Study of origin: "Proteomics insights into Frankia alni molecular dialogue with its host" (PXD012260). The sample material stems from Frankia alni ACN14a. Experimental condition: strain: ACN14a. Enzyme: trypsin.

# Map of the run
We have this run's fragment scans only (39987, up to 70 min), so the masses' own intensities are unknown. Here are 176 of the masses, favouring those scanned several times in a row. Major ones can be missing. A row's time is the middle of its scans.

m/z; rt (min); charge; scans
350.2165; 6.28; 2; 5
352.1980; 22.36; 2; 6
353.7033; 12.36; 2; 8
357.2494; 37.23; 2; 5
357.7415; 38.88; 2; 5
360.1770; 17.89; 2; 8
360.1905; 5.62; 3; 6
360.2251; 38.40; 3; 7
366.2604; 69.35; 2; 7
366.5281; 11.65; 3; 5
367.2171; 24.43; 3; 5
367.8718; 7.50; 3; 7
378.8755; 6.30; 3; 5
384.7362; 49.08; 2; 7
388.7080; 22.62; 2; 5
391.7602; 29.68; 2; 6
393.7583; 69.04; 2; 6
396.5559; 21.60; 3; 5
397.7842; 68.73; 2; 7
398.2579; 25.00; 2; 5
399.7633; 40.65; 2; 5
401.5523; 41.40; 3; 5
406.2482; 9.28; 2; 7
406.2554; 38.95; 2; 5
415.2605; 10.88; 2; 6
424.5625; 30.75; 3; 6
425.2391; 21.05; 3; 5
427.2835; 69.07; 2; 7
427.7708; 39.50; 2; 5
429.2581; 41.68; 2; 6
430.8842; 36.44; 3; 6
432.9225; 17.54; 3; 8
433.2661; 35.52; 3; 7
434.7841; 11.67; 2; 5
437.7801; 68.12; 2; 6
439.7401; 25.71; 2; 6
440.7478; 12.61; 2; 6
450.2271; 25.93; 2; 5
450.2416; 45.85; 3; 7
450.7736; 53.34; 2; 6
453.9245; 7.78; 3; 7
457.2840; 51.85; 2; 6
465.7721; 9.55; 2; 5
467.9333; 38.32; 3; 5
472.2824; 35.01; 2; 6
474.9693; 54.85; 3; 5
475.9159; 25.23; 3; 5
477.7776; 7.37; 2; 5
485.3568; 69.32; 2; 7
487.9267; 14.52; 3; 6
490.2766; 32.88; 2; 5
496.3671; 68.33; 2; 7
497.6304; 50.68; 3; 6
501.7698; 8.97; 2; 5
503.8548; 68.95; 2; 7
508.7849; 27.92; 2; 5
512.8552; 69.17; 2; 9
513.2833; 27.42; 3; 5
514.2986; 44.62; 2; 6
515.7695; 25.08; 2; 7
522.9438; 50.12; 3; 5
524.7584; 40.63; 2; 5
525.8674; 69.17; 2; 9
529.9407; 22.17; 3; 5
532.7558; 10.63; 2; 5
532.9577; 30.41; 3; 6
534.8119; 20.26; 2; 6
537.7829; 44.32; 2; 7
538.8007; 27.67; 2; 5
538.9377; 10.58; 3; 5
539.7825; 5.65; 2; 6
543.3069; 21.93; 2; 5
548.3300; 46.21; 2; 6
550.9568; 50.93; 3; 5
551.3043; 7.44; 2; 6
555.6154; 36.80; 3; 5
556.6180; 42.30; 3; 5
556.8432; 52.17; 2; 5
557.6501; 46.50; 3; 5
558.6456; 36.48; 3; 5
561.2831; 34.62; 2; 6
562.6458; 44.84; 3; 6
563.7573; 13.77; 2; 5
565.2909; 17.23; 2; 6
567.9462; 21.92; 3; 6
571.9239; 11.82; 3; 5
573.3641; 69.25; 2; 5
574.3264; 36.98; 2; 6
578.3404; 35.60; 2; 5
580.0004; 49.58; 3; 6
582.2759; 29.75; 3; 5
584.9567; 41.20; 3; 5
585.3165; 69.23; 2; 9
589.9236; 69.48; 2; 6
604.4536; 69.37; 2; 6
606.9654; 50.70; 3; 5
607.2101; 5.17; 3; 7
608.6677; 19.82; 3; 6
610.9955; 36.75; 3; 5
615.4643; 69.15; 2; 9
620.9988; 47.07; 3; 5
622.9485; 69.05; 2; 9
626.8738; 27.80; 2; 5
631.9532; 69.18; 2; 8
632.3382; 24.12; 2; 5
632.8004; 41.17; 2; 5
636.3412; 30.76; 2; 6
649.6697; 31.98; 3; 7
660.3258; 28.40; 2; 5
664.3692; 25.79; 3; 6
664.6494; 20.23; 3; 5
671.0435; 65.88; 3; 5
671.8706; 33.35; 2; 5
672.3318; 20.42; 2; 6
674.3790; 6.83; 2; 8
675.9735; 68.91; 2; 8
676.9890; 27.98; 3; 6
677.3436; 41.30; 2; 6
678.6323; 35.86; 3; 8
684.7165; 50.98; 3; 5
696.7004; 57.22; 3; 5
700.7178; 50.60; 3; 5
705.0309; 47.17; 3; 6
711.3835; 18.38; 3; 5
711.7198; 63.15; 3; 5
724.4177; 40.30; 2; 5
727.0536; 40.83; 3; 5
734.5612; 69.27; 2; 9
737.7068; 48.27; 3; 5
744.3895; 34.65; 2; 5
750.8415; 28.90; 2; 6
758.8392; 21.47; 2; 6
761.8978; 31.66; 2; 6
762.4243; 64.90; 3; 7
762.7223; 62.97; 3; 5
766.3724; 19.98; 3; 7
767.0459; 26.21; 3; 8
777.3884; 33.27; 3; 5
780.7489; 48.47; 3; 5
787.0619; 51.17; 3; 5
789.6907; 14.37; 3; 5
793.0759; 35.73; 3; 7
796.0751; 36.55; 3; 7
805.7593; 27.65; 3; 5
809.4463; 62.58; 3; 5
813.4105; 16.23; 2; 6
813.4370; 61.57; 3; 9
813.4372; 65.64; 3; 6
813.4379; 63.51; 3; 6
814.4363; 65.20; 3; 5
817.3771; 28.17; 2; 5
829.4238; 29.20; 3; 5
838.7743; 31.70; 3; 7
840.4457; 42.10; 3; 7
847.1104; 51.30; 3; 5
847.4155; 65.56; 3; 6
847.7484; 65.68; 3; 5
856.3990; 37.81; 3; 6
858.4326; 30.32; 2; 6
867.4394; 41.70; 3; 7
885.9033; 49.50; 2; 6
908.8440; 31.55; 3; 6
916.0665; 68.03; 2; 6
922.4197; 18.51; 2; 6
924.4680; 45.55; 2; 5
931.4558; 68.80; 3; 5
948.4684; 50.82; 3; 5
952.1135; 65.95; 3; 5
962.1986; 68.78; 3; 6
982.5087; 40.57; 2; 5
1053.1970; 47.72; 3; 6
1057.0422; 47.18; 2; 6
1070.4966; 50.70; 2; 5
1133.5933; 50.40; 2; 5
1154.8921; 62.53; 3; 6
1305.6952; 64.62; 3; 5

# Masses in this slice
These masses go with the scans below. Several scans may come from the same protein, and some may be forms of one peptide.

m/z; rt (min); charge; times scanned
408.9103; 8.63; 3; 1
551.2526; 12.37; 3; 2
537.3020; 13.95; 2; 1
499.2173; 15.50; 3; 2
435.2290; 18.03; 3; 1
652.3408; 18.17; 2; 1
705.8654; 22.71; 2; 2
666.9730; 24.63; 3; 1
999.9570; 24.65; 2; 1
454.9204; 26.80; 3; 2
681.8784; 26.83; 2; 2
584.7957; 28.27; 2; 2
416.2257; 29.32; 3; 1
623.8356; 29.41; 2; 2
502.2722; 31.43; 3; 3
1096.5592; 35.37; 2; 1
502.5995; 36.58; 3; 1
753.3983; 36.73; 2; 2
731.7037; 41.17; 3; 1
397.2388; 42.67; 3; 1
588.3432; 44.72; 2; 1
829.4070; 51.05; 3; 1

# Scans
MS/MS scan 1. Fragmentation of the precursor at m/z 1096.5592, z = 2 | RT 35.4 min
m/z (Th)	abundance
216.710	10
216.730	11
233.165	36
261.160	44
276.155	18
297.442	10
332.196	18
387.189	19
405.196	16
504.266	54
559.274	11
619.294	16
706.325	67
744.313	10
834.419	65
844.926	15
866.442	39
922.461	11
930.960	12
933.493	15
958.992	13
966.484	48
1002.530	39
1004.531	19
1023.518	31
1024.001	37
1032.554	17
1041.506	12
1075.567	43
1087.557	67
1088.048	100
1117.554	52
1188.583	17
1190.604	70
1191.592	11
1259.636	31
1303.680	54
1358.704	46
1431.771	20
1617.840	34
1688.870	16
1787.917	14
Sequences that fit:
- FLAENGEKIDAAVKSDVEEK [confident]
From: Chaperone protein DnaK (dnaK, Q0RBC4)
Interpreted peaks: 276.155 = y2 | 405.196 = y3 | 504.266 = y4 | 619.294 = y5 | 706.325 = y6 | 834.419 = y7 | 933.493 = y8 | 1004.531 = y9 | 1075.567 = y10 | 1190.604 = y11 | 1303.680 = y12 | 1431.771 = y13 | 1617.840 = y15 | 866.442 = y16++ | 930.960 = y17++ | 966.484 = y18++ | 261.160 = b2 | 332.196 = b3 | 1002.530 = b9 | 1117.554 = b10 | 559.274 = b10++ | 1188.583 = b11 | 1259.636 = b12 | 1358.704 = b13 | 1688.870 = b16 | 844.926 = b16++ | 1787.917 = b17 | 958.992 = b18++ | 1023.518 = b19++ | 387.189 = y3-H2O | 922.461 = y17-NH3++ | 744.313 = b7-NH3 | 233.165 = a2 | 1087.557 = precursor-H2O++ | 1088.048 = precursor-NH3++

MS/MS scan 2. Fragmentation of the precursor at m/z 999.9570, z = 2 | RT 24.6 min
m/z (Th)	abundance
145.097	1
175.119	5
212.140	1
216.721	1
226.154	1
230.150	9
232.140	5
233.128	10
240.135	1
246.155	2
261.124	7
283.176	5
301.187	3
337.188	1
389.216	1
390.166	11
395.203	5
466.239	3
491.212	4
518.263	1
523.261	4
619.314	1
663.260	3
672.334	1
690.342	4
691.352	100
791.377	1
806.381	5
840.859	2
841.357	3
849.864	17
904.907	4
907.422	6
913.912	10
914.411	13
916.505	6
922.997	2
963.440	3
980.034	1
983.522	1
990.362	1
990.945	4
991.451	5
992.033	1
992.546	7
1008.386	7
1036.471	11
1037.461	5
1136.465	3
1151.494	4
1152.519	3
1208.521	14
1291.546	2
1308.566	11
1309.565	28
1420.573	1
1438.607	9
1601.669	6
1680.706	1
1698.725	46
Sequences that fit:
- ATKPYETGDETDPAGAYGR [confident]
From: dTDP-4-dehydrorhamnose reductase (FRAAL1230, Q0RRC9)
Interpreted peaks: 175.119 = y1 | 232.140 = y2 | 395.203 = y3 | 466.239 = y4 | 523.261 = y5 | 691.352 = y7 | 806.381 = y8 | 907.422 = y9 | 1036.471 = y10 | 1151.494 = y11 | 1208.521 = y12 | 1309.565 = y13 | 1438.607 = y14 | 1601.669 = y15 | 1698.725 = y16 | 849.864 = y16++ | 913.912 = y17++ | 301.187 = b3 | 690.342 = b6 | 963.440 = b9 | 1308.566 = b12 | 1680.706 = y16-H2O | 840.859 = y16-H2O++ | 841.357 = y16-NH3++ | 904.907 = y17-H2O++ | 283.176 = b3-H2O | 672.334 = b6-H2O | 145.097 = a2 | 990.945 = precursor-H2O++ | 991.451 = precursor-NH3++ | 212.140 = int TK-H2O | 226.154 = int KP | 230.150 = int TK | 233.128 = int PY-CO | 261.124 = int PY | 389.216 = int KPY | 390.166 = int PYE | 491.212 = int PYET | 518.263 = int KPYE | 663.260 = int PYETGD | 914.411 = y17++ isotope

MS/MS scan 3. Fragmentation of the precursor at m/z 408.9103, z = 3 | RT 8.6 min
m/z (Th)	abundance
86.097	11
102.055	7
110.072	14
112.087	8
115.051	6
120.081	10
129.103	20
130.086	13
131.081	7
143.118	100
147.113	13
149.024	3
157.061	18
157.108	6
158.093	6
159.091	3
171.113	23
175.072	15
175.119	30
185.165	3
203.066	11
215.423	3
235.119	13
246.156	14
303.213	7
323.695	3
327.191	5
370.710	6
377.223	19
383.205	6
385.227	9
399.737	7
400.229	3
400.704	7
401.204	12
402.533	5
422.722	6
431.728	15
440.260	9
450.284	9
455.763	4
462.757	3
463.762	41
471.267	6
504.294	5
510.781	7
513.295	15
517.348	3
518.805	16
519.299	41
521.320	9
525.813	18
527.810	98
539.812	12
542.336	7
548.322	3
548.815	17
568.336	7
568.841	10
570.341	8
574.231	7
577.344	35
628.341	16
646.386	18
Sequences that fit:
- AVLRDQARPAK [confident]
From: dTDP-4-dehydrorhamnose reductase (FRAAL1230, Q0RRC9)
Interpreted peaks: 147.113 = y1 | 542.336 = y5 | 471.267 = y8++ | 527.810 = y9++ | 577.344 = y10++ | 171.113 = b2 | 455.763 = b8++ | 504.294 = b9++ | 539.812 = b10++ | 129.103 = y1-H2O | 130.086 = y1-NH3 | 327.191 = y6-NH3++ | 462.757 = y8-NH3++ | 518.805 = y9-H2O++ | 519.299 = y9-NH3++ | 568.336 = y10-H2O++ | 143.118 = a2 | 86.097 = imm. L/I | 112.087 = imm. R-NH3 | 568.841 = y10-H2O++ isotope

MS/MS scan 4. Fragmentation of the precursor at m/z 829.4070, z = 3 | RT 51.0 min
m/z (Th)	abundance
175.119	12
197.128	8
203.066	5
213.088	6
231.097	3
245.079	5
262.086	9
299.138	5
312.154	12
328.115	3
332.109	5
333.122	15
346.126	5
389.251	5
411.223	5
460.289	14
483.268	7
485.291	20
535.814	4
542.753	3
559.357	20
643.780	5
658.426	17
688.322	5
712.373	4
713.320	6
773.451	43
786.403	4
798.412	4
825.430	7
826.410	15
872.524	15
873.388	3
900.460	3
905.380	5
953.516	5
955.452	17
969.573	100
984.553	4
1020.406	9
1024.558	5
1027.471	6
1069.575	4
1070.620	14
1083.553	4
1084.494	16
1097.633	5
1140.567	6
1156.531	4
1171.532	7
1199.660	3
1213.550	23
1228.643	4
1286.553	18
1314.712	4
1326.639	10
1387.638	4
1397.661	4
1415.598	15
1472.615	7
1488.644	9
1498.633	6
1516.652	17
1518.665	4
Sequences that fit: no confident match
Several fragments fit a peptide of similar m/z: YYRETIEESDETPVDVVATLR, 3+, precursor 829.08. Ions: 175.119 = y1 | 389.251 = y3 | 460.289 = y4 | 559.357 = y5 | 658.426 = y6 | 773.451 = y7 | 826.410 = b6 | 872.524 = y8 | 955.452 = b7 | 969.573 = y9 | 1070.620 = y10 | 1084.494 = b8 | 1171.532 = b9 | 1199.660 = y11 | 1286.553 = b10 | 1415.598 = b11 | 1516.652 = b12

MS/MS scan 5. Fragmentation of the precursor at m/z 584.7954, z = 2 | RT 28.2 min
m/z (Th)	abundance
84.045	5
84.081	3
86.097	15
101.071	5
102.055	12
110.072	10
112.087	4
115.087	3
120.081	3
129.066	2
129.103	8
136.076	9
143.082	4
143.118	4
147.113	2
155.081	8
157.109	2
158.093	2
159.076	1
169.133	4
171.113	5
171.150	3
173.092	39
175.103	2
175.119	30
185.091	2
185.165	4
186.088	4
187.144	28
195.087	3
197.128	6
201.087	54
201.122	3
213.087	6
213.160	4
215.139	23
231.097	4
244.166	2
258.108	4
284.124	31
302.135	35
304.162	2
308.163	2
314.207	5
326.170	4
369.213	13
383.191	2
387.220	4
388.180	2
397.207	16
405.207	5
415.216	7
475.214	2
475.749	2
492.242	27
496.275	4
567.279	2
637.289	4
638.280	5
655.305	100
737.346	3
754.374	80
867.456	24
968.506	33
Sequences that fit:
- AETLVYSTER [confident]
From: Chaperone protein DnaK (dnaK, Q0RBC4)
Interpreted peaks: 175.119 = y1 | 304.162 = y2 | 405.207 = y3 | 492.242 = y4 | 655.305 = y5 | 754.374 = y6 | 867.456 = y7 | 968.506 = y8 | 201.087 = b2 | 302.135 = b3 | 415.216 = b4 | 157.109 = y1-H2O | 158.093 = y1-NH3 | 388.180 = y3-NH3 | 475.214 = y4-NH3 | 637.289 = y5-H2O | 638.280 = y5-NH3 | 737.346 = y6-NH3 | 475.749 = y8-H2O++ | 284.124 = b3-H2O | 397.207 = b4-H2O | 496.275 = b5-H2O | 173.092 = a2 | 185.165 = int LV-CO | 187.144 = int TL-CO | 197.128 = int TL-H2O | 213.087 = int ET-H2O | 213.160 = int LV | 215.139 = int TL | 231.097 = int ET | 314.207 = int TLV | 84.045 = imm. E-H2O | 86.097 = imm. L/I | 102.055 = imm. E | 112.087 = imm. R-NH3 | 136.076 = imm. Y

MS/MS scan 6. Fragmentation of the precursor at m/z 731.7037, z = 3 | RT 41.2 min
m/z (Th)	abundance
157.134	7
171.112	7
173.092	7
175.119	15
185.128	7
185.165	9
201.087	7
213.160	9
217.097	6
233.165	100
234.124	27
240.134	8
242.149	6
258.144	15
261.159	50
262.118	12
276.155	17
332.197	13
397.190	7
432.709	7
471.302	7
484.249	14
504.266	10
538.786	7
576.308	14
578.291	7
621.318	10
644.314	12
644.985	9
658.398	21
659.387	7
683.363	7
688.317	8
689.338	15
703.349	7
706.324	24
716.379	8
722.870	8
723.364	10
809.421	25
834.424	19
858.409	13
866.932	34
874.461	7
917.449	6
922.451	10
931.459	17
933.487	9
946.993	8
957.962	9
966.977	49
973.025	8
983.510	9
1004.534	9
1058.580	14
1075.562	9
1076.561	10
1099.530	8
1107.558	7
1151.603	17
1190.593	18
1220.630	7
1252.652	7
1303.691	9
Against scan 1, this peptide measures about 0.99 Da heavier. The peaks in common include scan 1's y4, y6, y7, y8, y9, y10, y11 and y12. Moved by the same mass, divided by the ion's charge: that scan's y16++ to 866.932, y17++ to 931.459, y18++ to 966.977.
Sequences that fit:
- FLAEN[+0.9840]GEKIDAAVKSDVEEK [confident]
From: Chaperone protein DnaK (dnaK, Q0RBC4)
Interpreted peaks: 276.155 = y2 | 504.266 = y4 | 706.324 = y6 | 834.424 = y7 | 933.487 = y8 | 1004.534 = y9 | 1075.562 = y10 | 1190.593 = y11 | 1303.691 = y12 | 716.379 = y13++ | 809.421 = y15++ | 866.932 = y16++ | 931.459 = y17++ | 966.977 = y18++ | 644.985 = y18+++ | 261.159 = b2 | 332.197 = b3 | 258.144 = y2-H2O | 688.317 = y6-H2O | 858.409 = y16-NH3++ | 922.451 = y17-H2O++ | 957.962 = y18-H2O++ | 233.165 = a2 | 157.134 = int LA-CO | 171.112 = int AV | 173.092 = int AE-CO | 185.128 = int LA | 201.087 = int AE | 242.149 = int AAV | 1076.561 = y10 isotope

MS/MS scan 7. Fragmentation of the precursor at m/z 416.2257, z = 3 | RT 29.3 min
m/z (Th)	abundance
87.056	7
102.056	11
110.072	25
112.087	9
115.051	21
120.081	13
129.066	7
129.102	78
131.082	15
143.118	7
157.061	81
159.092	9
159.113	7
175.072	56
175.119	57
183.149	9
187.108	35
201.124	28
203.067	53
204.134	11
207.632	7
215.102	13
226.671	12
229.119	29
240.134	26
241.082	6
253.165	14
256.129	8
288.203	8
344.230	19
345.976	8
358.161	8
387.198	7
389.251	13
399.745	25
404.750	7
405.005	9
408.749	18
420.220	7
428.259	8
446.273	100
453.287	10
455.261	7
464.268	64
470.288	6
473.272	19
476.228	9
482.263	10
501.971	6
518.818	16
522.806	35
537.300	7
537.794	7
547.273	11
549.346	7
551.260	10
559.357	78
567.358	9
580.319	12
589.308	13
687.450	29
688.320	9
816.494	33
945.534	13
Sequences that fit:
- SDVEEKLGTLR [confident]
From: Chaperone protein DnaK (dnaK, Q0RBC4)
Interpreted peaks: 175.119 = y1 | 288.203 = y2 | 389.251 = y3 | 446.273 = y4 | 559.357 = y5 | 687.450 = y6 | 344.230 = y6++ | 816.494 = y7 | 408.749 = y7++ | 945.534 = y8 | 473.272 = y8++ | 522.806 = y9++ | 580.319 = y10++ | 203.067 = b2 | 688.320 = b6 | 428.259 = y4-H2O | 399.745 = y7-H2O++ | 464.268 = y8-H2O++ | 175.072 = a2 | 187.108 = int DV-CO | 201.124 = int VE-CO | 215.102 = int DV | 229.119 = int VE | 358.161 = int VEE | 102.056 = imm. E | 112.087 = imm. R-NH3

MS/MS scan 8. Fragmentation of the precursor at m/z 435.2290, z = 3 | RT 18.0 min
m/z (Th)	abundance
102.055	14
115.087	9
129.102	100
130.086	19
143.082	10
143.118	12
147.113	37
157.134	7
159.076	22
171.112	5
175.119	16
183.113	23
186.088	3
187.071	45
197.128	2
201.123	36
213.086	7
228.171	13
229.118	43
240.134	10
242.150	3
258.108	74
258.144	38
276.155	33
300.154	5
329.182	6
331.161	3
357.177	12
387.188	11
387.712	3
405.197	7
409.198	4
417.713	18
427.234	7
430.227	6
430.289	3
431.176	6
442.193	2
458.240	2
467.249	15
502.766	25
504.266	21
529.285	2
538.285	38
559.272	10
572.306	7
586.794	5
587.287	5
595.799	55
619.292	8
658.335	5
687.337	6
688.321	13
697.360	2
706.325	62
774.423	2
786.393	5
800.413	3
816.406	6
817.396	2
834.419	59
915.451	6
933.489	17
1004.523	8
Relative to scan 1, the neutral mass is about 888.44 Da lighter. The peaks in common include that scan's y2, y3, y4, y5, y6, y7, y8 and y9. Shifted by that mass: that scan's b10 to 229.118 (b2 here), b16 to 800.413 (b8 here).
Sequences that fit:
- IDAAVKSDVEEK [confident]
From: Chaperone protein DnaK (dnaK, Q0RBC4)
Interpreted peaks: 147.113 = y1 | 276.155 = y2 | 405.197 = y3 | 504.266 = y4 | 619.292 = y5 | 706.325 = y6 | 834.419 = y7 | 417.713 = y7++ | 933.489 = y8 | 467.249 = y8++ | 1004.523 = y9 | 502.766 = y9++ | 538.285 = y10++ | 595.799 = y11++ | 229.118 = b2 | 300.154 = b3 | 800.413 = b8 | 129.102 = y1-H2O | 130.086 = y1-NH3 | 258.144 = y2-H2O | 387.188 = y3-H2O | 816.406 = y7-H2O | 817.396 = y7-NH3 | 409.198 = y7-NH3++ | 458.240 = y8-H2O++ | 586.794 = y11-H2O++ | 587.287 = y11-NH3++ | 201.123 = a2 | 115.087 = int AA-CO | 143.082 = int AA | 143.118 = int AV-CO | 159.076 = int DA-CO | 171.112 = int AV | 187.071 = int DA | 228.171 = int VK | 242.150 = int AAV | 258.108 = int DAA | 331.161 = int KSD | 357.177 = int DAAV | 430.227 = int VKSD | 431.176 = int SDVE | 102.055 = imm. E

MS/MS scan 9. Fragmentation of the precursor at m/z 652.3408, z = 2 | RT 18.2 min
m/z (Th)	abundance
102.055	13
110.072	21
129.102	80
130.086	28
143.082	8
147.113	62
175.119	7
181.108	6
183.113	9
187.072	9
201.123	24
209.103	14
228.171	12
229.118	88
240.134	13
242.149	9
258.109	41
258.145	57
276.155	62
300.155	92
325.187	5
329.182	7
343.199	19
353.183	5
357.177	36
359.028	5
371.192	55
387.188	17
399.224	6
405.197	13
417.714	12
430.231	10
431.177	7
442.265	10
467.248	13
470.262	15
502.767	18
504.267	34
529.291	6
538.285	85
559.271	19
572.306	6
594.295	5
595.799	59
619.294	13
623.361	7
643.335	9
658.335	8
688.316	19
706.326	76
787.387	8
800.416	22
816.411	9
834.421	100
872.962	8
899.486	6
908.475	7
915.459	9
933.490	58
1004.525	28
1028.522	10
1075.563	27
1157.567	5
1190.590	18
Same neutral mass as scan 8, in a different charge state and at about the same time. Shared peaks include that scan's y7, y7++, y8, y8++, y9, y9++, y10++ and y11++.
Sequences that fit:
- IDAAVKSDVEEK [confident]
From: Chaperone protein DnaK (dnaK, Q0RBC4)
Interpreted peaks: 147.113 = y1 | 276.155 = y2 | 405.197 = y3 | 504.267 = y4 | 619.294 = y5 | 706.326 = y6 | 834.421 = y7 | 417.714 = y7++ | 933.490 = y8 | 467.248 = y8++ | 1004.525 = y9 | 502.767 = y9++ | 1075.563 = y10 | 538.285 = y10++ | 1190.590 = y11 | 595.799 = y11++ | 229.118 = b2 | 300.155 = b3 | 371.192 = b4 | 470.262 = b5 | 343.199 = b7++ | 800.416 = b8 | 899.486 = b9 | 1028.522 = b10 | 1157.567 = b11 | 129.102 = y1-H2O | 130.086 = y1-NH3 | 258.145 = y2-H2O | 387.188 = y3-H2O | 688.316 = y6-H2O | 816.411 = y7-H2O | 353.183 = b4-H2O | 201.123 = a2 | 442.265 = a5 | 643.335 = precursor-H2O++ | 143.082 = int AA | 187.072 = int DA | 228.171 = int VK | 242.149 = int AAV | 258.109 = int DAA | 357.177 = int DAAV | 430.231 = int VKSD | 431.177 = int SDVE | 102.055 = imm. E

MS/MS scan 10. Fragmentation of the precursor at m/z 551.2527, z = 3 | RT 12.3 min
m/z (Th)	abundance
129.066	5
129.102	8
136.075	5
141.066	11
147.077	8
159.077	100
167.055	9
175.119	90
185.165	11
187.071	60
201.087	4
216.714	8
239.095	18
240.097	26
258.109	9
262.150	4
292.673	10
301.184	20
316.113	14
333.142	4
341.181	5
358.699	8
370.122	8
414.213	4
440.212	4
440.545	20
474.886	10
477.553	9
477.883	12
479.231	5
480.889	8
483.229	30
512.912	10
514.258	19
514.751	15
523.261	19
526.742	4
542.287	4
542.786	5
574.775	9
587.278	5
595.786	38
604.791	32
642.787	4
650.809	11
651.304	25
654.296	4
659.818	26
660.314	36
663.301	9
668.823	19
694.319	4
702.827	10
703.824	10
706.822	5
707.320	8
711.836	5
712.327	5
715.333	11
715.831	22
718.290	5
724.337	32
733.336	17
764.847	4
Sequences that fit:
- DAEQYAEEDRNRR [confident]
From: Chaperone protein DnaK (dnaK, Q0RBC4)
Interpreted peaks: 175.119 = y1 | 301.184 = y4++ | 358.699 = y5++ | 523.261 = y8++ | 604.791 = y9++ | 668.823 = y10++ | 733.336 = y11++ | 512.912 = y12+++ | 187.071 = b2 | 316.113 = b3 | 292.673 = y4-NH3++ | 414.213 = y6-H2O++ | 479.231 = y7-NH3++ | 514.258 = y8-H2O++ | 514.751 = y8-NH3++ | 595.786 = y9-H2O++ | 659.818 = y10-H2O++ | 660.314 = y10-NH3++ | 724.337 = y11-H2O++ | 159.077 = a2 | 201.087 = int AE | 240.097 = int EQ-H2O | 258.109 = int EQ | 136.075 = imm. Y

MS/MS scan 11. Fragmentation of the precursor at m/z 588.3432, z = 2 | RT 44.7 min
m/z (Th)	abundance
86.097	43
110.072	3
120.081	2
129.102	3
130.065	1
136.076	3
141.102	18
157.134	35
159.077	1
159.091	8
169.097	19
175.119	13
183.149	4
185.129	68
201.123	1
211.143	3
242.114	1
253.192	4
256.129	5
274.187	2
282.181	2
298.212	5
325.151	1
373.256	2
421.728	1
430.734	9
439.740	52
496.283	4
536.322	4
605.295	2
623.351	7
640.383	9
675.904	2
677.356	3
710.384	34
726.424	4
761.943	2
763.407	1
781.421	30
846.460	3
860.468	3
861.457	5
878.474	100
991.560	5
Sequences that fit:
- ALLPASSYVVR [confident]
From: dTDP-4-dehydrorhamnose reductase (FRAAL1230, Q0RRC9)
Interpreted peaks: 175.119 = y1 | 274.187 = y2 | 373.256 = y3 | 536.322 = y4 | 623.351 = y5 | 710.384 = y6 | 781.421 = y7 | 878.474 = y8 | 439.740 = y8++ | 991.560 = y9 | 496.283 = y9++ | 185.129 = b2 | 298.212 = b3 | 763.407 = y7-H2O | 860.468 = y8-H2O | 430.734 = y8-H2O++ | 157.134 = a2 | 141.102 = int PA-CO | 159.077 = int AS | 169.097 = int PA | 183.149 = int LP-CO | 211.143 = int LP | 256.129 = int PAS | 282.181 = int LPA | 605.295 = int PASSYV | 86.097 = imm. L/I | 136.076 = imm. Y

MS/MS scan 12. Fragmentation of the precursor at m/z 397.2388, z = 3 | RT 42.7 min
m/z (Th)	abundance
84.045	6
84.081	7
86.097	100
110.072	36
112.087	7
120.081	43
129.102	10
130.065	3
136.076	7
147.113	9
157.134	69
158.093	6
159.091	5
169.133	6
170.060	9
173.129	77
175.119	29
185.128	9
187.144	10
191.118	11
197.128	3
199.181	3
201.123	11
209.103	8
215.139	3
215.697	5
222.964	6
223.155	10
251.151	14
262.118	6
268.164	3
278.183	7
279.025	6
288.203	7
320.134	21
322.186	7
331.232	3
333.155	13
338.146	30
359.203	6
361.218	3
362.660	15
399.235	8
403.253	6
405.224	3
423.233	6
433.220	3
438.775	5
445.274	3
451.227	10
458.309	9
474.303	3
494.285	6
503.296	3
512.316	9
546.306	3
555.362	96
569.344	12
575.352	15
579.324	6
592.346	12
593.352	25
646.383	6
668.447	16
Sequences that fit:
- AIEAHLPGLLR [confident]
From: Uncharacterized protein (FRAAL5616, Q0RE62)
Interpreted peaks: 175.119 = y1 | 288.203 = y2 | 458.309 = y4 | 555.362 = y5 | 278.183 = y5++ | 668.447 = y6 | 403.253 = y7++ | 438.775 = y8++ | 503.296 = y9++ | 185.128 = b2 | 158.093 = y1-NH3 | 494.285 = y9-H2O++ | 157.134 = a2 | 209.103 = int AH | 223.155 = int HL-CO | 251.151 = int HL | 268.164 = int LPG | 320.134 = int EAH-H2O | 322.186 = int AHL | 338.146 = int EAH | 405.224 = int HLPG | 451.227 = int IEAH | 84.045 = imm. E-H2O | 86.097 = imm. L/I | 110.072 = imm. H | 112.087 = imm. R-NH3

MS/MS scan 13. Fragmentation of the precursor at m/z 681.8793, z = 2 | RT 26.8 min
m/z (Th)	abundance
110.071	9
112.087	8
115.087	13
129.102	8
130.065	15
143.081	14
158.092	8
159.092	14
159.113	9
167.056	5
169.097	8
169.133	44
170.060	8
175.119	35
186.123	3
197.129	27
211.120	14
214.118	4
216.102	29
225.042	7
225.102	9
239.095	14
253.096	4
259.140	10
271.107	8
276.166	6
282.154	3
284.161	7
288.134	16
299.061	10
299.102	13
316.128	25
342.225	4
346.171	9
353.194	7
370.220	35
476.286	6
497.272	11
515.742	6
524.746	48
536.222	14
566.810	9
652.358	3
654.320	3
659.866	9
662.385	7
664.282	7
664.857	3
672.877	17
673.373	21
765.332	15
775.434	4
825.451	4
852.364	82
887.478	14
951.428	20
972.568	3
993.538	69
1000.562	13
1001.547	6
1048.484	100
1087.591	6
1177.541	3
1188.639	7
Sequences that fit:
- AAARPAYSVLSTR [confident]
From: dTDP-4-dehydrorhamnose reductase (FRAAL1230, Q0RRC9)
Interpreted peaks: 175.119 = y1 | 276.166 = y2 | 476.286 = y4 | 662.385 = y6 | 825.451 = y7 | 993.538 = y9 | 497.272 = y9++ | 143.081 = b2 | 214.118 = b3 | 370.220 = b4 | 887.478 = b9 | 1000.562 = b10 | 1087.591 = b11 | 1188.639 = b12 | 158.092 = y1-NH3 | 259.140 = y2-NH3 | 346.171 = y3-NH3 | 566.810 = y10-NH3++ | 353.194 = b4-NH3 | 115.087 = a2 | 186.123 = a3 | 342.225 = a4 | 972.568 = a10 | 672.877 = precursor-H2O++ | 673.373 = precursor-NH3++ | 112.087 = imm. R-NH3

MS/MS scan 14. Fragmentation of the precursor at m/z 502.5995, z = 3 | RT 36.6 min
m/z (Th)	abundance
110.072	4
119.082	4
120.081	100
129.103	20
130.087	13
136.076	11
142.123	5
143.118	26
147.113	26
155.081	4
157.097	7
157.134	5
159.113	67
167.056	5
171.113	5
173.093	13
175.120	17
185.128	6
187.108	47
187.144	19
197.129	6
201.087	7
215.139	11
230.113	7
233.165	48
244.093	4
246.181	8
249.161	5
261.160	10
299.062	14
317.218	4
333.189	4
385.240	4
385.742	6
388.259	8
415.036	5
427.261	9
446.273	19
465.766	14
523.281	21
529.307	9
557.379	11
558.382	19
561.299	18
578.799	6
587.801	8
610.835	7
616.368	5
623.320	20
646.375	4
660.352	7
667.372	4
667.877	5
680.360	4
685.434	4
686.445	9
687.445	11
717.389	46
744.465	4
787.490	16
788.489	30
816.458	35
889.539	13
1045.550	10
Against scan 6, this peptide measures about 687.31 Da lighter. Recurring here: scan 6's b2. Moved by the same mass: scan 6's y7 to 147.113 (y1 here), y8 to 246.181 (y2 here), y9 to 317.218 (y3 here), y10 to 388.259 (y4 here), y12 to 616.368 (y6 here).
Sequences that fit:
- FLAEN[+0.9840]GEKIDAAVK [confident]
From: Chaperone protein DnaK (dnaK, Q0RBC4)
Interpreted peaks: 147.113 = y1 | 246.181 = y2 | 317.218 = y3 | 159.113 = y3++ | 388.259 = y4 | 616.368 = y6 | 744.465 = y7 | 465.766 = y9++ | 1045.550 = y10 | 523.281 = y10++ | 587.801 = y11++ | 623.320 = y12++ | 261.160 = b2 | 129.103 = y1-H2O | 130.087 = y1-NH3 | 578.799 = y11-H2O++ | 233.165 = a2 | 143.118 = int AV-CO | 157.134 = int LA-CO | 171.113 = int AV | 173.093 = int AE-CO | 185.128 = int LA | 201.087 = int AE | 120.081 = imm. F

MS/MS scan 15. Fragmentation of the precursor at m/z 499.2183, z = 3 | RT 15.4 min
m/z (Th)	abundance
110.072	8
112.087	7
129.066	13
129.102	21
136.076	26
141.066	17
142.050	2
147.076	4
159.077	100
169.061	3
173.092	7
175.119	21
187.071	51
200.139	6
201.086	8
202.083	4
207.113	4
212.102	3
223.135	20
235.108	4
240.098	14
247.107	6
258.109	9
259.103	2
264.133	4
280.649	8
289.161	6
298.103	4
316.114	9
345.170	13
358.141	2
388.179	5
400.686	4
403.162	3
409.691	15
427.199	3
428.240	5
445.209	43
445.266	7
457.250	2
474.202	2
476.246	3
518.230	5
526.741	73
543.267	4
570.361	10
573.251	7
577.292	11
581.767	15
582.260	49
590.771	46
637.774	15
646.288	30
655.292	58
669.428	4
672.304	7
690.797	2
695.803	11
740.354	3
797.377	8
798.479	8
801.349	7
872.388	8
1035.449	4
Compared with scan 10, this peptide measures about 156.10 Da lighter. Shared peaks include that scan's b2, b3 and y1. Shifted by that mass, divided by the ion's charge: scan 10's y4++ to 223.135 (y3++ here), y5++ to 280.649 (y4++ here), y8++ to 445.209 (y7++ here), y9++ to 526.741 (y8++ here), y10++ to 590.771 (y9++ here).
Sequences that fit:
- DAEQYAEEDRNR [confident]
From: Chaperone protein DnaK (dnaK, Q0RBC4)
Interpreted peaks: 175.119 = y1 | 289.161 = y2 | 445.266 = y3 | 223.135 = y3++ | 280.649 = y4++ | 345.170 = y5++ | 409.691 = y6++ | 445.209 = y7++ | 526.741 = y8++ | 590.771 = y9++ | 655.292 = y10++ | 187.071 = b2 | 316.114 = b3 | 428.240 = y3-NH3 | 543.267 = y4-NH3 | 672.304 = y5-NH3 | 801.349 = y6-NH3 | 400.686 = y6-H2O++ | 872.388 = y7-NH3 | 1035.449 = y8-NH3 | 518.230 = y8-NH3++ | 581.767 = y9-H2O++ | 582.260 = y9-NH3++ | 646.288 = y10-H2O++ | 169.061 = b2-H2O | 298.103 = b3-H2O | 159.077 = a2 | 173.092 = int AE-CO | 201.086 = int AE | 207.113 = int YA-CO | 235.108 = int YA | 240.098 = int EQ-H2O | 258.109 = int EQ | 112.087 = imm. R-NH3 | 136.076 = imm. Y
Looks chimeric with: SNGYTVSDR, 2+, precursor 499.73. Ions: 202.083 = b2 | 259.103 = b3 | 476.246 = y4 | 577.292 = y5 | 740.354 = y6 | 797.377 = y7

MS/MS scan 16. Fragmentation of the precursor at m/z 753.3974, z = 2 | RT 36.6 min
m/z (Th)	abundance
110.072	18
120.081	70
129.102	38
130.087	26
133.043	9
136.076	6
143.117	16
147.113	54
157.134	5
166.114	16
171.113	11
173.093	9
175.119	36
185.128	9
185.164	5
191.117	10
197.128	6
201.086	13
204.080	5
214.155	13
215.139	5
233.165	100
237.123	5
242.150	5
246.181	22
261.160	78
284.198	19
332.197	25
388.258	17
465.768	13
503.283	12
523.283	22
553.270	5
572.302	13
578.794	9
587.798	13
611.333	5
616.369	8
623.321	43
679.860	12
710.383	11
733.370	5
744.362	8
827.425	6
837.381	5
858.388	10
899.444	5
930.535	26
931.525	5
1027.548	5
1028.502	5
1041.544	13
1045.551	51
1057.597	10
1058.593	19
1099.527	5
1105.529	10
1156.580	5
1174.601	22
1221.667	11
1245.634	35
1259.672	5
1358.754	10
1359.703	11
The same neutral mass as scan 14, at another charge and at about the same time. Recurring here: that scan's y2, y4, y6, y9++, y10, y10++, y11++ and y12++.
Sequences that fit:
- FLAEN[+0.9840]GEKIDAAVK [confident]
From: Chaperone protein DnaK (dnaK, Q0RBC4)
Interpreted peaks: 147.113 = y1 | 246.181 = y2 | 388.258 = y4 | 503.283 = y5 | 616.369 = y6 | 930.535 = y9 | 465.768 = y9++ | 1045.551 = y10 | 523.283 = y10++ | 1174.601 = y11 | 587.798 = y11++ | 1245.634 = y12 | 623.321 = y12++ | 679.860 = y13++ | 261.160 = b2 | 332.197 = b3 | 1359.703 = b13 | 129.102 = y1-H2O | 130.087 = y1-NH3 | 1027.548 = y10-H2O | 1156.580 = y11-H2O | 578.794 = y11-H2O++ | 233.165 = a2 | 143.117 = int AV-CO | 157.134 = int LA-CO | 171.113 = int AV | 173.093 = int AE-CO | 185.128 = int LA | 201.086 = int AE | 242.150 = int AAV | 120.081 = imm. F

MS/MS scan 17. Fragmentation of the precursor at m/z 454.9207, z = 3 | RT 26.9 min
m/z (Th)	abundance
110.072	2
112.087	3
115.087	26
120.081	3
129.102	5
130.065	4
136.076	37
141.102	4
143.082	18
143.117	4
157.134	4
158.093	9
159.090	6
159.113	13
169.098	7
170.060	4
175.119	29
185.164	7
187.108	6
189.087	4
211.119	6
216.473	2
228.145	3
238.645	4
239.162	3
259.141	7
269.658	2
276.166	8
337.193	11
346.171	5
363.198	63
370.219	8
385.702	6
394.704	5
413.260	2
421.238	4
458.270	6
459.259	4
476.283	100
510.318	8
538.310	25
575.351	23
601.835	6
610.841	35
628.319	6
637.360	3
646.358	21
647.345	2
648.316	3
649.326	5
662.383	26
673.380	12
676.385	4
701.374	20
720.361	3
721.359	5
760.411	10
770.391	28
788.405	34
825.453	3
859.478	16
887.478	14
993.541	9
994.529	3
The same neutral mass as scan 13, at another charge and at about the same time. The peaks in common include that scan's b4, b9, y1, y2, y4, y6, y7 and y9.
Sequences that fit:
- AAARPAYSVLSTR [confident]
From: dTDP-4-dehydrorhamnose reductase (FRAAL1230, Q0RRC9)
Interpreted peaks: 175.119 = y1 | 276.166 = y2 | 363.198 = y3 | 476.283 = y4 | 238.645 = y4++ | 575.351 = y5 | 662.383 = y6 | 825.453 = y7 | 993.541 = y9 | 610.841 = y11++ | 646.358 = y12++ | 143.082 = b2 | 370.219 = b4 | 538.310 = b6 | 269.658 = b6++ | 701.374 = b7 | 788.405 = b8 | 394.704 = b8++ | 887.478 = b9 | 158.093 = y1-NH3 | 259.141 = y2-NH3 | 346.171 = y3-NH3 | 458.270 = y4-H2O | 459.259 = y4-NH3 | 601.835 = y11-H2O++ | 637.360 = y12-H2O++ | 770.391 = b8-H2O | 385.702 = b8-H2O++ | 115.087 = a2 | 510.318 = a6 | 673.380 = a7 | 760.411 = a8 | 859.478 = a9 | 141.102 = int PA-CO | 159.113 = int SV-CO | 169.098 = int PA | 187.108 = int SV | 189.087 = int ST | 228.145 = int AR | 112.087 = imm. R-NH3 | 136.076 = imm. Y

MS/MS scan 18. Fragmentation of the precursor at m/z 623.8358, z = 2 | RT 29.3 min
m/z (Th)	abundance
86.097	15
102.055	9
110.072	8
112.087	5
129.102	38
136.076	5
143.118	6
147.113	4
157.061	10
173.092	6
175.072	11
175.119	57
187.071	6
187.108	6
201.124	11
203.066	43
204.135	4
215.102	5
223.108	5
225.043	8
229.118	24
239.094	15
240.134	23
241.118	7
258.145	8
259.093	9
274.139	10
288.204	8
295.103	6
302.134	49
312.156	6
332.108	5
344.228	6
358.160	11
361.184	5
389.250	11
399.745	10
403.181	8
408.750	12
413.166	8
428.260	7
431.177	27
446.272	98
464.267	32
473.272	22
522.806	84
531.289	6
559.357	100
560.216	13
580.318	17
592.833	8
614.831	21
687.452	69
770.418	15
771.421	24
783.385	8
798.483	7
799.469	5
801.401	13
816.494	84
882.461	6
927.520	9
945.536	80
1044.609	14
Same neutral mass as scan 7, in a different charge state and at about the same time. Recurring here: that scan's y6, y6++, y7, y7++, y8, y8++, y9++ and y10++.
Sequences that fit:
- SDVEEKLGTLR [confident]
From: Chaperone protein DnaK (dnaK, Q0RBC4)
Interpreted peaks: 175.119 = y1 | 288.204 = y2 | 389.250 = y3 | 446.272 = y4 | 559.357 = y5 | 687.452 = y6 | 344.228 = y6++ | 816.494 = y7 | 408.750 = y7++ | 945.536 = y8 | 473.272 = y8++ | 1044.609 = y9 | 522.806 = y9++ | 580.318 = y10++ | 203.066 = b2 | 302.134 = b3 | 431.177 = b4 | 560.216 = b5 | 801.401 = b7 | 428.260 = y4-H2O | 798.483 = y7-H2O | 799.469 = y7-NH3 | 399.745 = y7-H2O++ | 927.520 = y8-H2O | 464.267 = y8-H2O++ | 413.166 = b4-H2O | 783.385 = b7-H2O | 175.072 = a2 | 274.139 = a3 | 403.181 = a4 | 614.831 = precursor-H2O++ | 187.108 = int DV-CO | 201.124 = int VE-CO | 215.102 = int DV | 229.118 = int VE | 240.134 = int EK-H2O | 258.145 = int EK | 259.093 = int EE | 358.160 = int VEE | 86.097 = imm. L/I | 102.055 = imm. E | 112.087 = imm. R-NH3

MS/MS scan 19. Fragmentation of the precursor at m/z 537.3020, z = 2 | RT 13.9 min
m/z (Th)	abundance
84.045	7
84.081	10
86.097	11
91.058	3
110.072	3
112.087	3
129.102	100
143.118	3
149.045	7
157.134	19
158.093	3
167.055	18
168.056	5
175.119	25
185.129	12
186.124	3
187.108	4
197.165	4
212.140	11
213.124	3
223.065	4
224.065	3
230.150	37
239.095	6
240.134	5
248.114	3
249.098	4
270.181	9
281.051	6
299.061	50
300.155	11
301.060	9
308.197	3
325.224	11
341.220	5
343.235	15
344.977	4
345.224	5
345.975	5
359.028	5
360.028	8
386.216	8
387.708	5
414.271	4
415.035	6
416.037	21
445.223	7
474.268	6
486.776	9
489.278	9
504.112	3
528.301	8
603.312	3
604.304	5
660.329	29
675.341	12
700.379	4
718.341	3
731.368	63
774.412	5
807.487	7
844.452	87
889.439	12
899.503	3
Sequences that fit:
- TKLAGEEAVR [confident]
From: dTDP-4-dehydrorhamnose reductase (FRAAL1230, Q0RRC9)
Interpreted peaks: 175.119 = y1 | 345.224 = y3 | 474.268 = y4 | 603.312 = y5 | 660.329 = y6 | 731.368 = y7 | 844.452 = y8 | 486.776 = y9++ | 230.150 = b2 | 343.235 = b3 | 414.271 = b4 | 158.093 = y1-NH3 | 212.140 = b2-H2O | 213.124 = b2-NH3 | 325.224 = b3-H2O | 528.301 = precursor-H2O++ | 157.134 = int LA-CO | 185.129 = int LA | 300.155 = int EAV | 84.045 = imm. E-H2O | 84.081 = imm. K-NH3 | 86.097 = imm. L/I | 112.087 = imm. R-NH3

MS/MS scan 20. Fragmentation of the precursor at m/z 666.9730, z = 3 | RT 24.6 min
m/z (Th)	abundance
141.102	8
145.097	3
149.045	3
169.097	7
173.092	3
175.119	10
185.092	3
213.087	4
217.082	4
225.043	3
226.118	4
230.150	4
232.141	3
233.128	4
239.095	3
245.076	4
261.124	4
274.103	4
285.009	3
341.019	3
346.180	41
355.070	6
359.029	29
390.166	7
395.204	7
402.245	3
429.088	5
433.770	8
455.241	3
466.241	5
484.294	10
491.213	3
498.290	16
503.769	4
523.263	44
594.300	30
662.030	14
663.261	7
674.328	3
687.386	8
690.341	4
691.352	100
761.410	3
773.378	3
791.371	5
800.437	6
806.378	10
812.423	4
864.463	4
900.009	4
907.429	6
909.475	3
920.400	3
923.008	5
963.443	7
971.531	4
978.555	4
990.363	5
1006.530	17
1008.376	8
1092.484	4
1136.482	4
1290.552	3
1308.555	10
The same neutral mass as scan 2, at another charge and at about the same time. Recurring here: scan 2's y1, y2, y3, y4, y5, y7, y8 and y9.
Sequences that fit:
- ATKPYETGDETDPAGAYGR [confident]
From: dTDP-4-dehydrorhamnose reductase (FRAAL1230, Q0RRC9)
Interpreted peaks: 175.119 = y1 | 232.141 = y2 | 395.204 = y3 | 466.241 = y4 | 523.263 = y5 | 594.300 = y6 | 691.352 = y7 | 346.180 = y7++ | 806.378 = y8 | 907.429 = y9 | 173.092 = b2 | 690.341 = b6 | 963.443 = b9 | 1092.484 = b10 | 1308.555 = b12 | 674.328 = y7-NH3 | 773.378 = b7-H2O | 1290.552 = b12-H2O | 145.097 = a2 | 141.102 = int PA-CO | 169.097 = int PA | 185.092 = int DP-CO | 213.087 = int DP | 217.082 = int TD | 226.118 = int PAG | 230.150 = int TK | 233.128 = int PY-CO | 245.076 = int DE | 261.124 = int PY | 274.103 = int TGD | 390.166 = int PYE | 491.213 = int PYET | 663.261 = int PYETGD
Looks chimeric with: RAAVQALREPPPSPEQVR, 3+, precursor 667.70. Ions: 402.245 = y3 | 812.423 = y7 | 909.475 = y8 | 1006.530 = y9

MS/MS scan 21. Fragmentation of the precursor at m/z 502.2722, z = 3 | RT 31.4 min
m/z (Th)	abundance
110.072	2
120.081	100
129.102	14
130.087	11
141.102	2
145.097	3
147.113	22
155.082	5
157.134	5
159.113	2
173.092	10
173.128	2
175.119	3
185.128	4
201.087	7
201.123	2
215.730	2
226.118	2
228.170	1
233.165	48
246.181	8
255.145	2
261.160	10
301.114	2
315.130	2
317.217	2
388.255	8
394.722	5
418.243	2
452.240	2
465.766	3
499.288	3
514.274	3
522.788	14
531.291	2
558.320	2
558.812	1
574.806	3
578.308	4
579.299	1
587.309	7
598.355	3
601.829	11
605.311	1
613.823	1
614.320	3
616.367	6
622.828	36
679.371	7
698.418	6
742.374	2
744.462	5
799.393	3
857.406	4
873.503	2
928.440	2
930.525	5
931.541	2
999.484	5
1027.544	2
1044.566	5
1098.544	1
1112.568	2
Against scan 14, this peptide measures about 0.98 Da lighter. Shared peaks include that scan's y1, y2, y3, y3++, y4, y6, y7 and y9++. Shifted by that mass, divided by the ion's charge: scan 14's y10 to 1044.566, y10++ to 522.788, y11++ to 587.309, y12++ to 622.828.
Sequences that fit:
- FLAENGEKIDAAVK [confident]
From: Chaperone protein DnaK (dnaK, Q0RBC4)
Interpreted peaks: 147.113 = y1 | 246.181 = y2 | 317.217 = y3 | 159.113 = y3++ | 388.255 = y4 | 616.367 = y6 | 744.462 = y7 | 873.503 = y8 | 930.525 = y9 | 465.766 = y9++ | 1044.566 = y10 | 522.788 = y10++ | 587.309 = y11++ | 622.828 = y12++ | 679.371 = y13++ | 261.160 = b2 | 129.102 = y1-H2O | 130.087 = y1-NH3 | 228.170 = y2-H2O | 598.355 = y6-H2O | 1027.544 = y10-NH3 | 514.274 = y10-NH3++ | 578.308 = y11-H2O++ | 613.823 = y12-H2O++ | 614.320 = y12-NH3++ | 233.165 = a2 | 157.134 = int LA-CO | 173.092 = int AE-CO | 185.128 = int LA | 201.087 = int AE | 301.114 = int ENG | 315.130 = int AEN | 120.081 = imm. F

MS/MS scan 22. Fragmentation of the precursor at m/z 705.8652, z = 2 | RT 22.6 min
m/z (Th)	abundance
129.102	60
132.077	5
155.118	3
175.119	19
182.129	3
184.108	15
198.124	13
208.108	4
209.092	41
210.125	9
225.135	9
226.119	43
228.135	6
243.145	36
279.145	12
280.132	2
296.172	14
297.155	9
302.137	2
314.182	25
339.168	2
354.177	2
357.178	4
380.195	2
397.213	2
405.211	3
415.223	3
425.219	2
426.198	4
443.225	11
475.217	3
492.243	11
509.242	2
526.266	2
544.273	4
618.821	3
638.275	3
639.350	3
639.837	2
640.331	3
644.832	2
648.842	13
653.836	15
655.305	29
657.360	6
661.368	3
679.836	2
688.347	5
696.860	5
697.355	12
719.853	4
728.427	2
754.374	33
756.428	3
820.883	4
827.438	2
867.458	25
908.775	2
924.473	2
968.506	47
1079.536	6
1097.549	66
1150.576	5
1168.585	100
Against scan 5, this peptide measures about 242.14 Da heavier. The peaks in common include that scan's y1, y3, y4, y5, y6, y7 and y8. Shifted by that mass: that scan's b2 to 443.225 (b4 here), b3 to 544.273 (b5 here), b4 to 657.360 (b6 here).
Sequences that fit:
- NKAETLVYSTER [confident]
From: Chaperone protein DnaK (dnaK, Q0RBC4)
Interpreted peaks: 175.119 = y1 | 405.211 = y3 | 492.243 = y4 | 655.305 = y5 | 754.374 = y6 | 867.458 = y7 | 968.506 = y8 | 1097.549 = y9 | 1168.585 = y10 | 648.842 = y11++ | 243.145 = b2 | 314.182 = b3 | 443.225 = b4 | 544.273 = b5 | 657.360 = b6 | 756.428 = b7 | 475.217 = y4-NH3 | 638.275 = y5-NH3 | 1079.536 = y9-H2O | 1150.576 = y10-H2O | 639.837 = y11-H2O++ | 225.135 = b2-H2O | 226.119 = b2-NH3 | 296.172 = b3-H2O | 297.155 = b3-NH3 | 425.219 = b4-H2O | 426.198 = b4-NH3 | 526.266 = b5-H2O | 639.350 = b6-H2O | 640.331 = b6-NH3 | 728.427 = a7 | 696.860 = precursor-H2O++ | 697.355 = precursor-NH3++ | 302.137 = int AET

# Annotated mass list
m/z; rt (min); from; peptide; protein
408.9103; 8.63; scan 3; AVLRDQARPAK; dTDP-4-dehydrorhamnose reductase (Q0RRC9)
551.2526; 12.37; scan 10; DAEQYAEEDRNRR; dnaK
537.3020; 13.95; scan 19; TKLAGEEAVR; dTDP-4-dehydrorhamnose reductase (Q0RRC9)
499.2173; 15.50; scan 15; DAEQYAEEDRNR; dnaK
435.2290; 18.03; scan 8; IDAAVKSDVEEK; dnaK
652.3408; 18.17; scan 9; IDAAVKSDVEEK; dnaK
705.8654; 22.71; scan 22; NKAETLVYSTER; dnaK
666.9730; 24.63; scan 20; ATKPYETGDETDPAGAYGR; dTDP-4-dehydrorhamnose reductase (Q0RRC9)
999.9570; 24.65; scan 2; ATKPYETGDETDPAGAYGR; dTDP-4-dehydrorhamnose reductase (Q0RRC9)
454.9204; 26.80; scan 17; AAARPAYSVLSTR; dTDP-4-dehydrorhamnose reductase (Q0RRC9)
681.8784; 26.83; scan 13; AAARPAYSVLSTR; dTDP-4-dehydrorhamnose reductase (Q0RRC9)
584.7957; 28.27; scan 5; AETLVYSTER; dnaK
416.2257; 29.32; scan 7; SDVEEKLGTLR; dnaK
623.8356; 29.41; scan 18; SDVEEKLGTLR; dnaK
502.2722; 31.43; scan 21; FLAENGEKIDAAVK; dnaK
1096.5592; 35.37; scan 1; FLAENGEKIDAAVKSDVEEK; dnaK
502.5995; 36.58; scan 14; FLAEN[+0.9840]GEKIDAAVK; dnaK
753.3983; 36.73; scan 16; FLAEN[+0.9840]GEKIDAAVK; dnaK
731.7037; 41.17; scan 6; FLAEN[+0.9840]GEKIDAAVKSDVEEK; dnaK
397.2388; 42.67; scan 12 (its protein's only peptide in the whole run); AIEAHLPGLLR; Uncharacterized protein (Q0RE62) (rests on one peptide)
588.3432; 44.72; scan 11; ALLPASSYVVR; dTDP-4-dehydrorhamnose reductase (Q0RRC9)
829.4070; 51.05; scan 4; unknown; -

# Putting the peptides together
- Scans 1, 5, 6, 7, 8, 9, 10, 14, 15, 16, 18, 21 and 22: 8 peptides of Chaperone protein DnaK (dnaK, Q0RBC4). These scans cover residues 491-503 and 510-546 of its 609 residues.
- Scans 2, 3, 11, 13, 17, 19 and 20: 5 peptides of dTDP-4-dehydrorhamnose reductase (FRAAL1230, Q0RRC9). These scans cover residues 52-62, 123-162 and 260-272 of its 302 residues.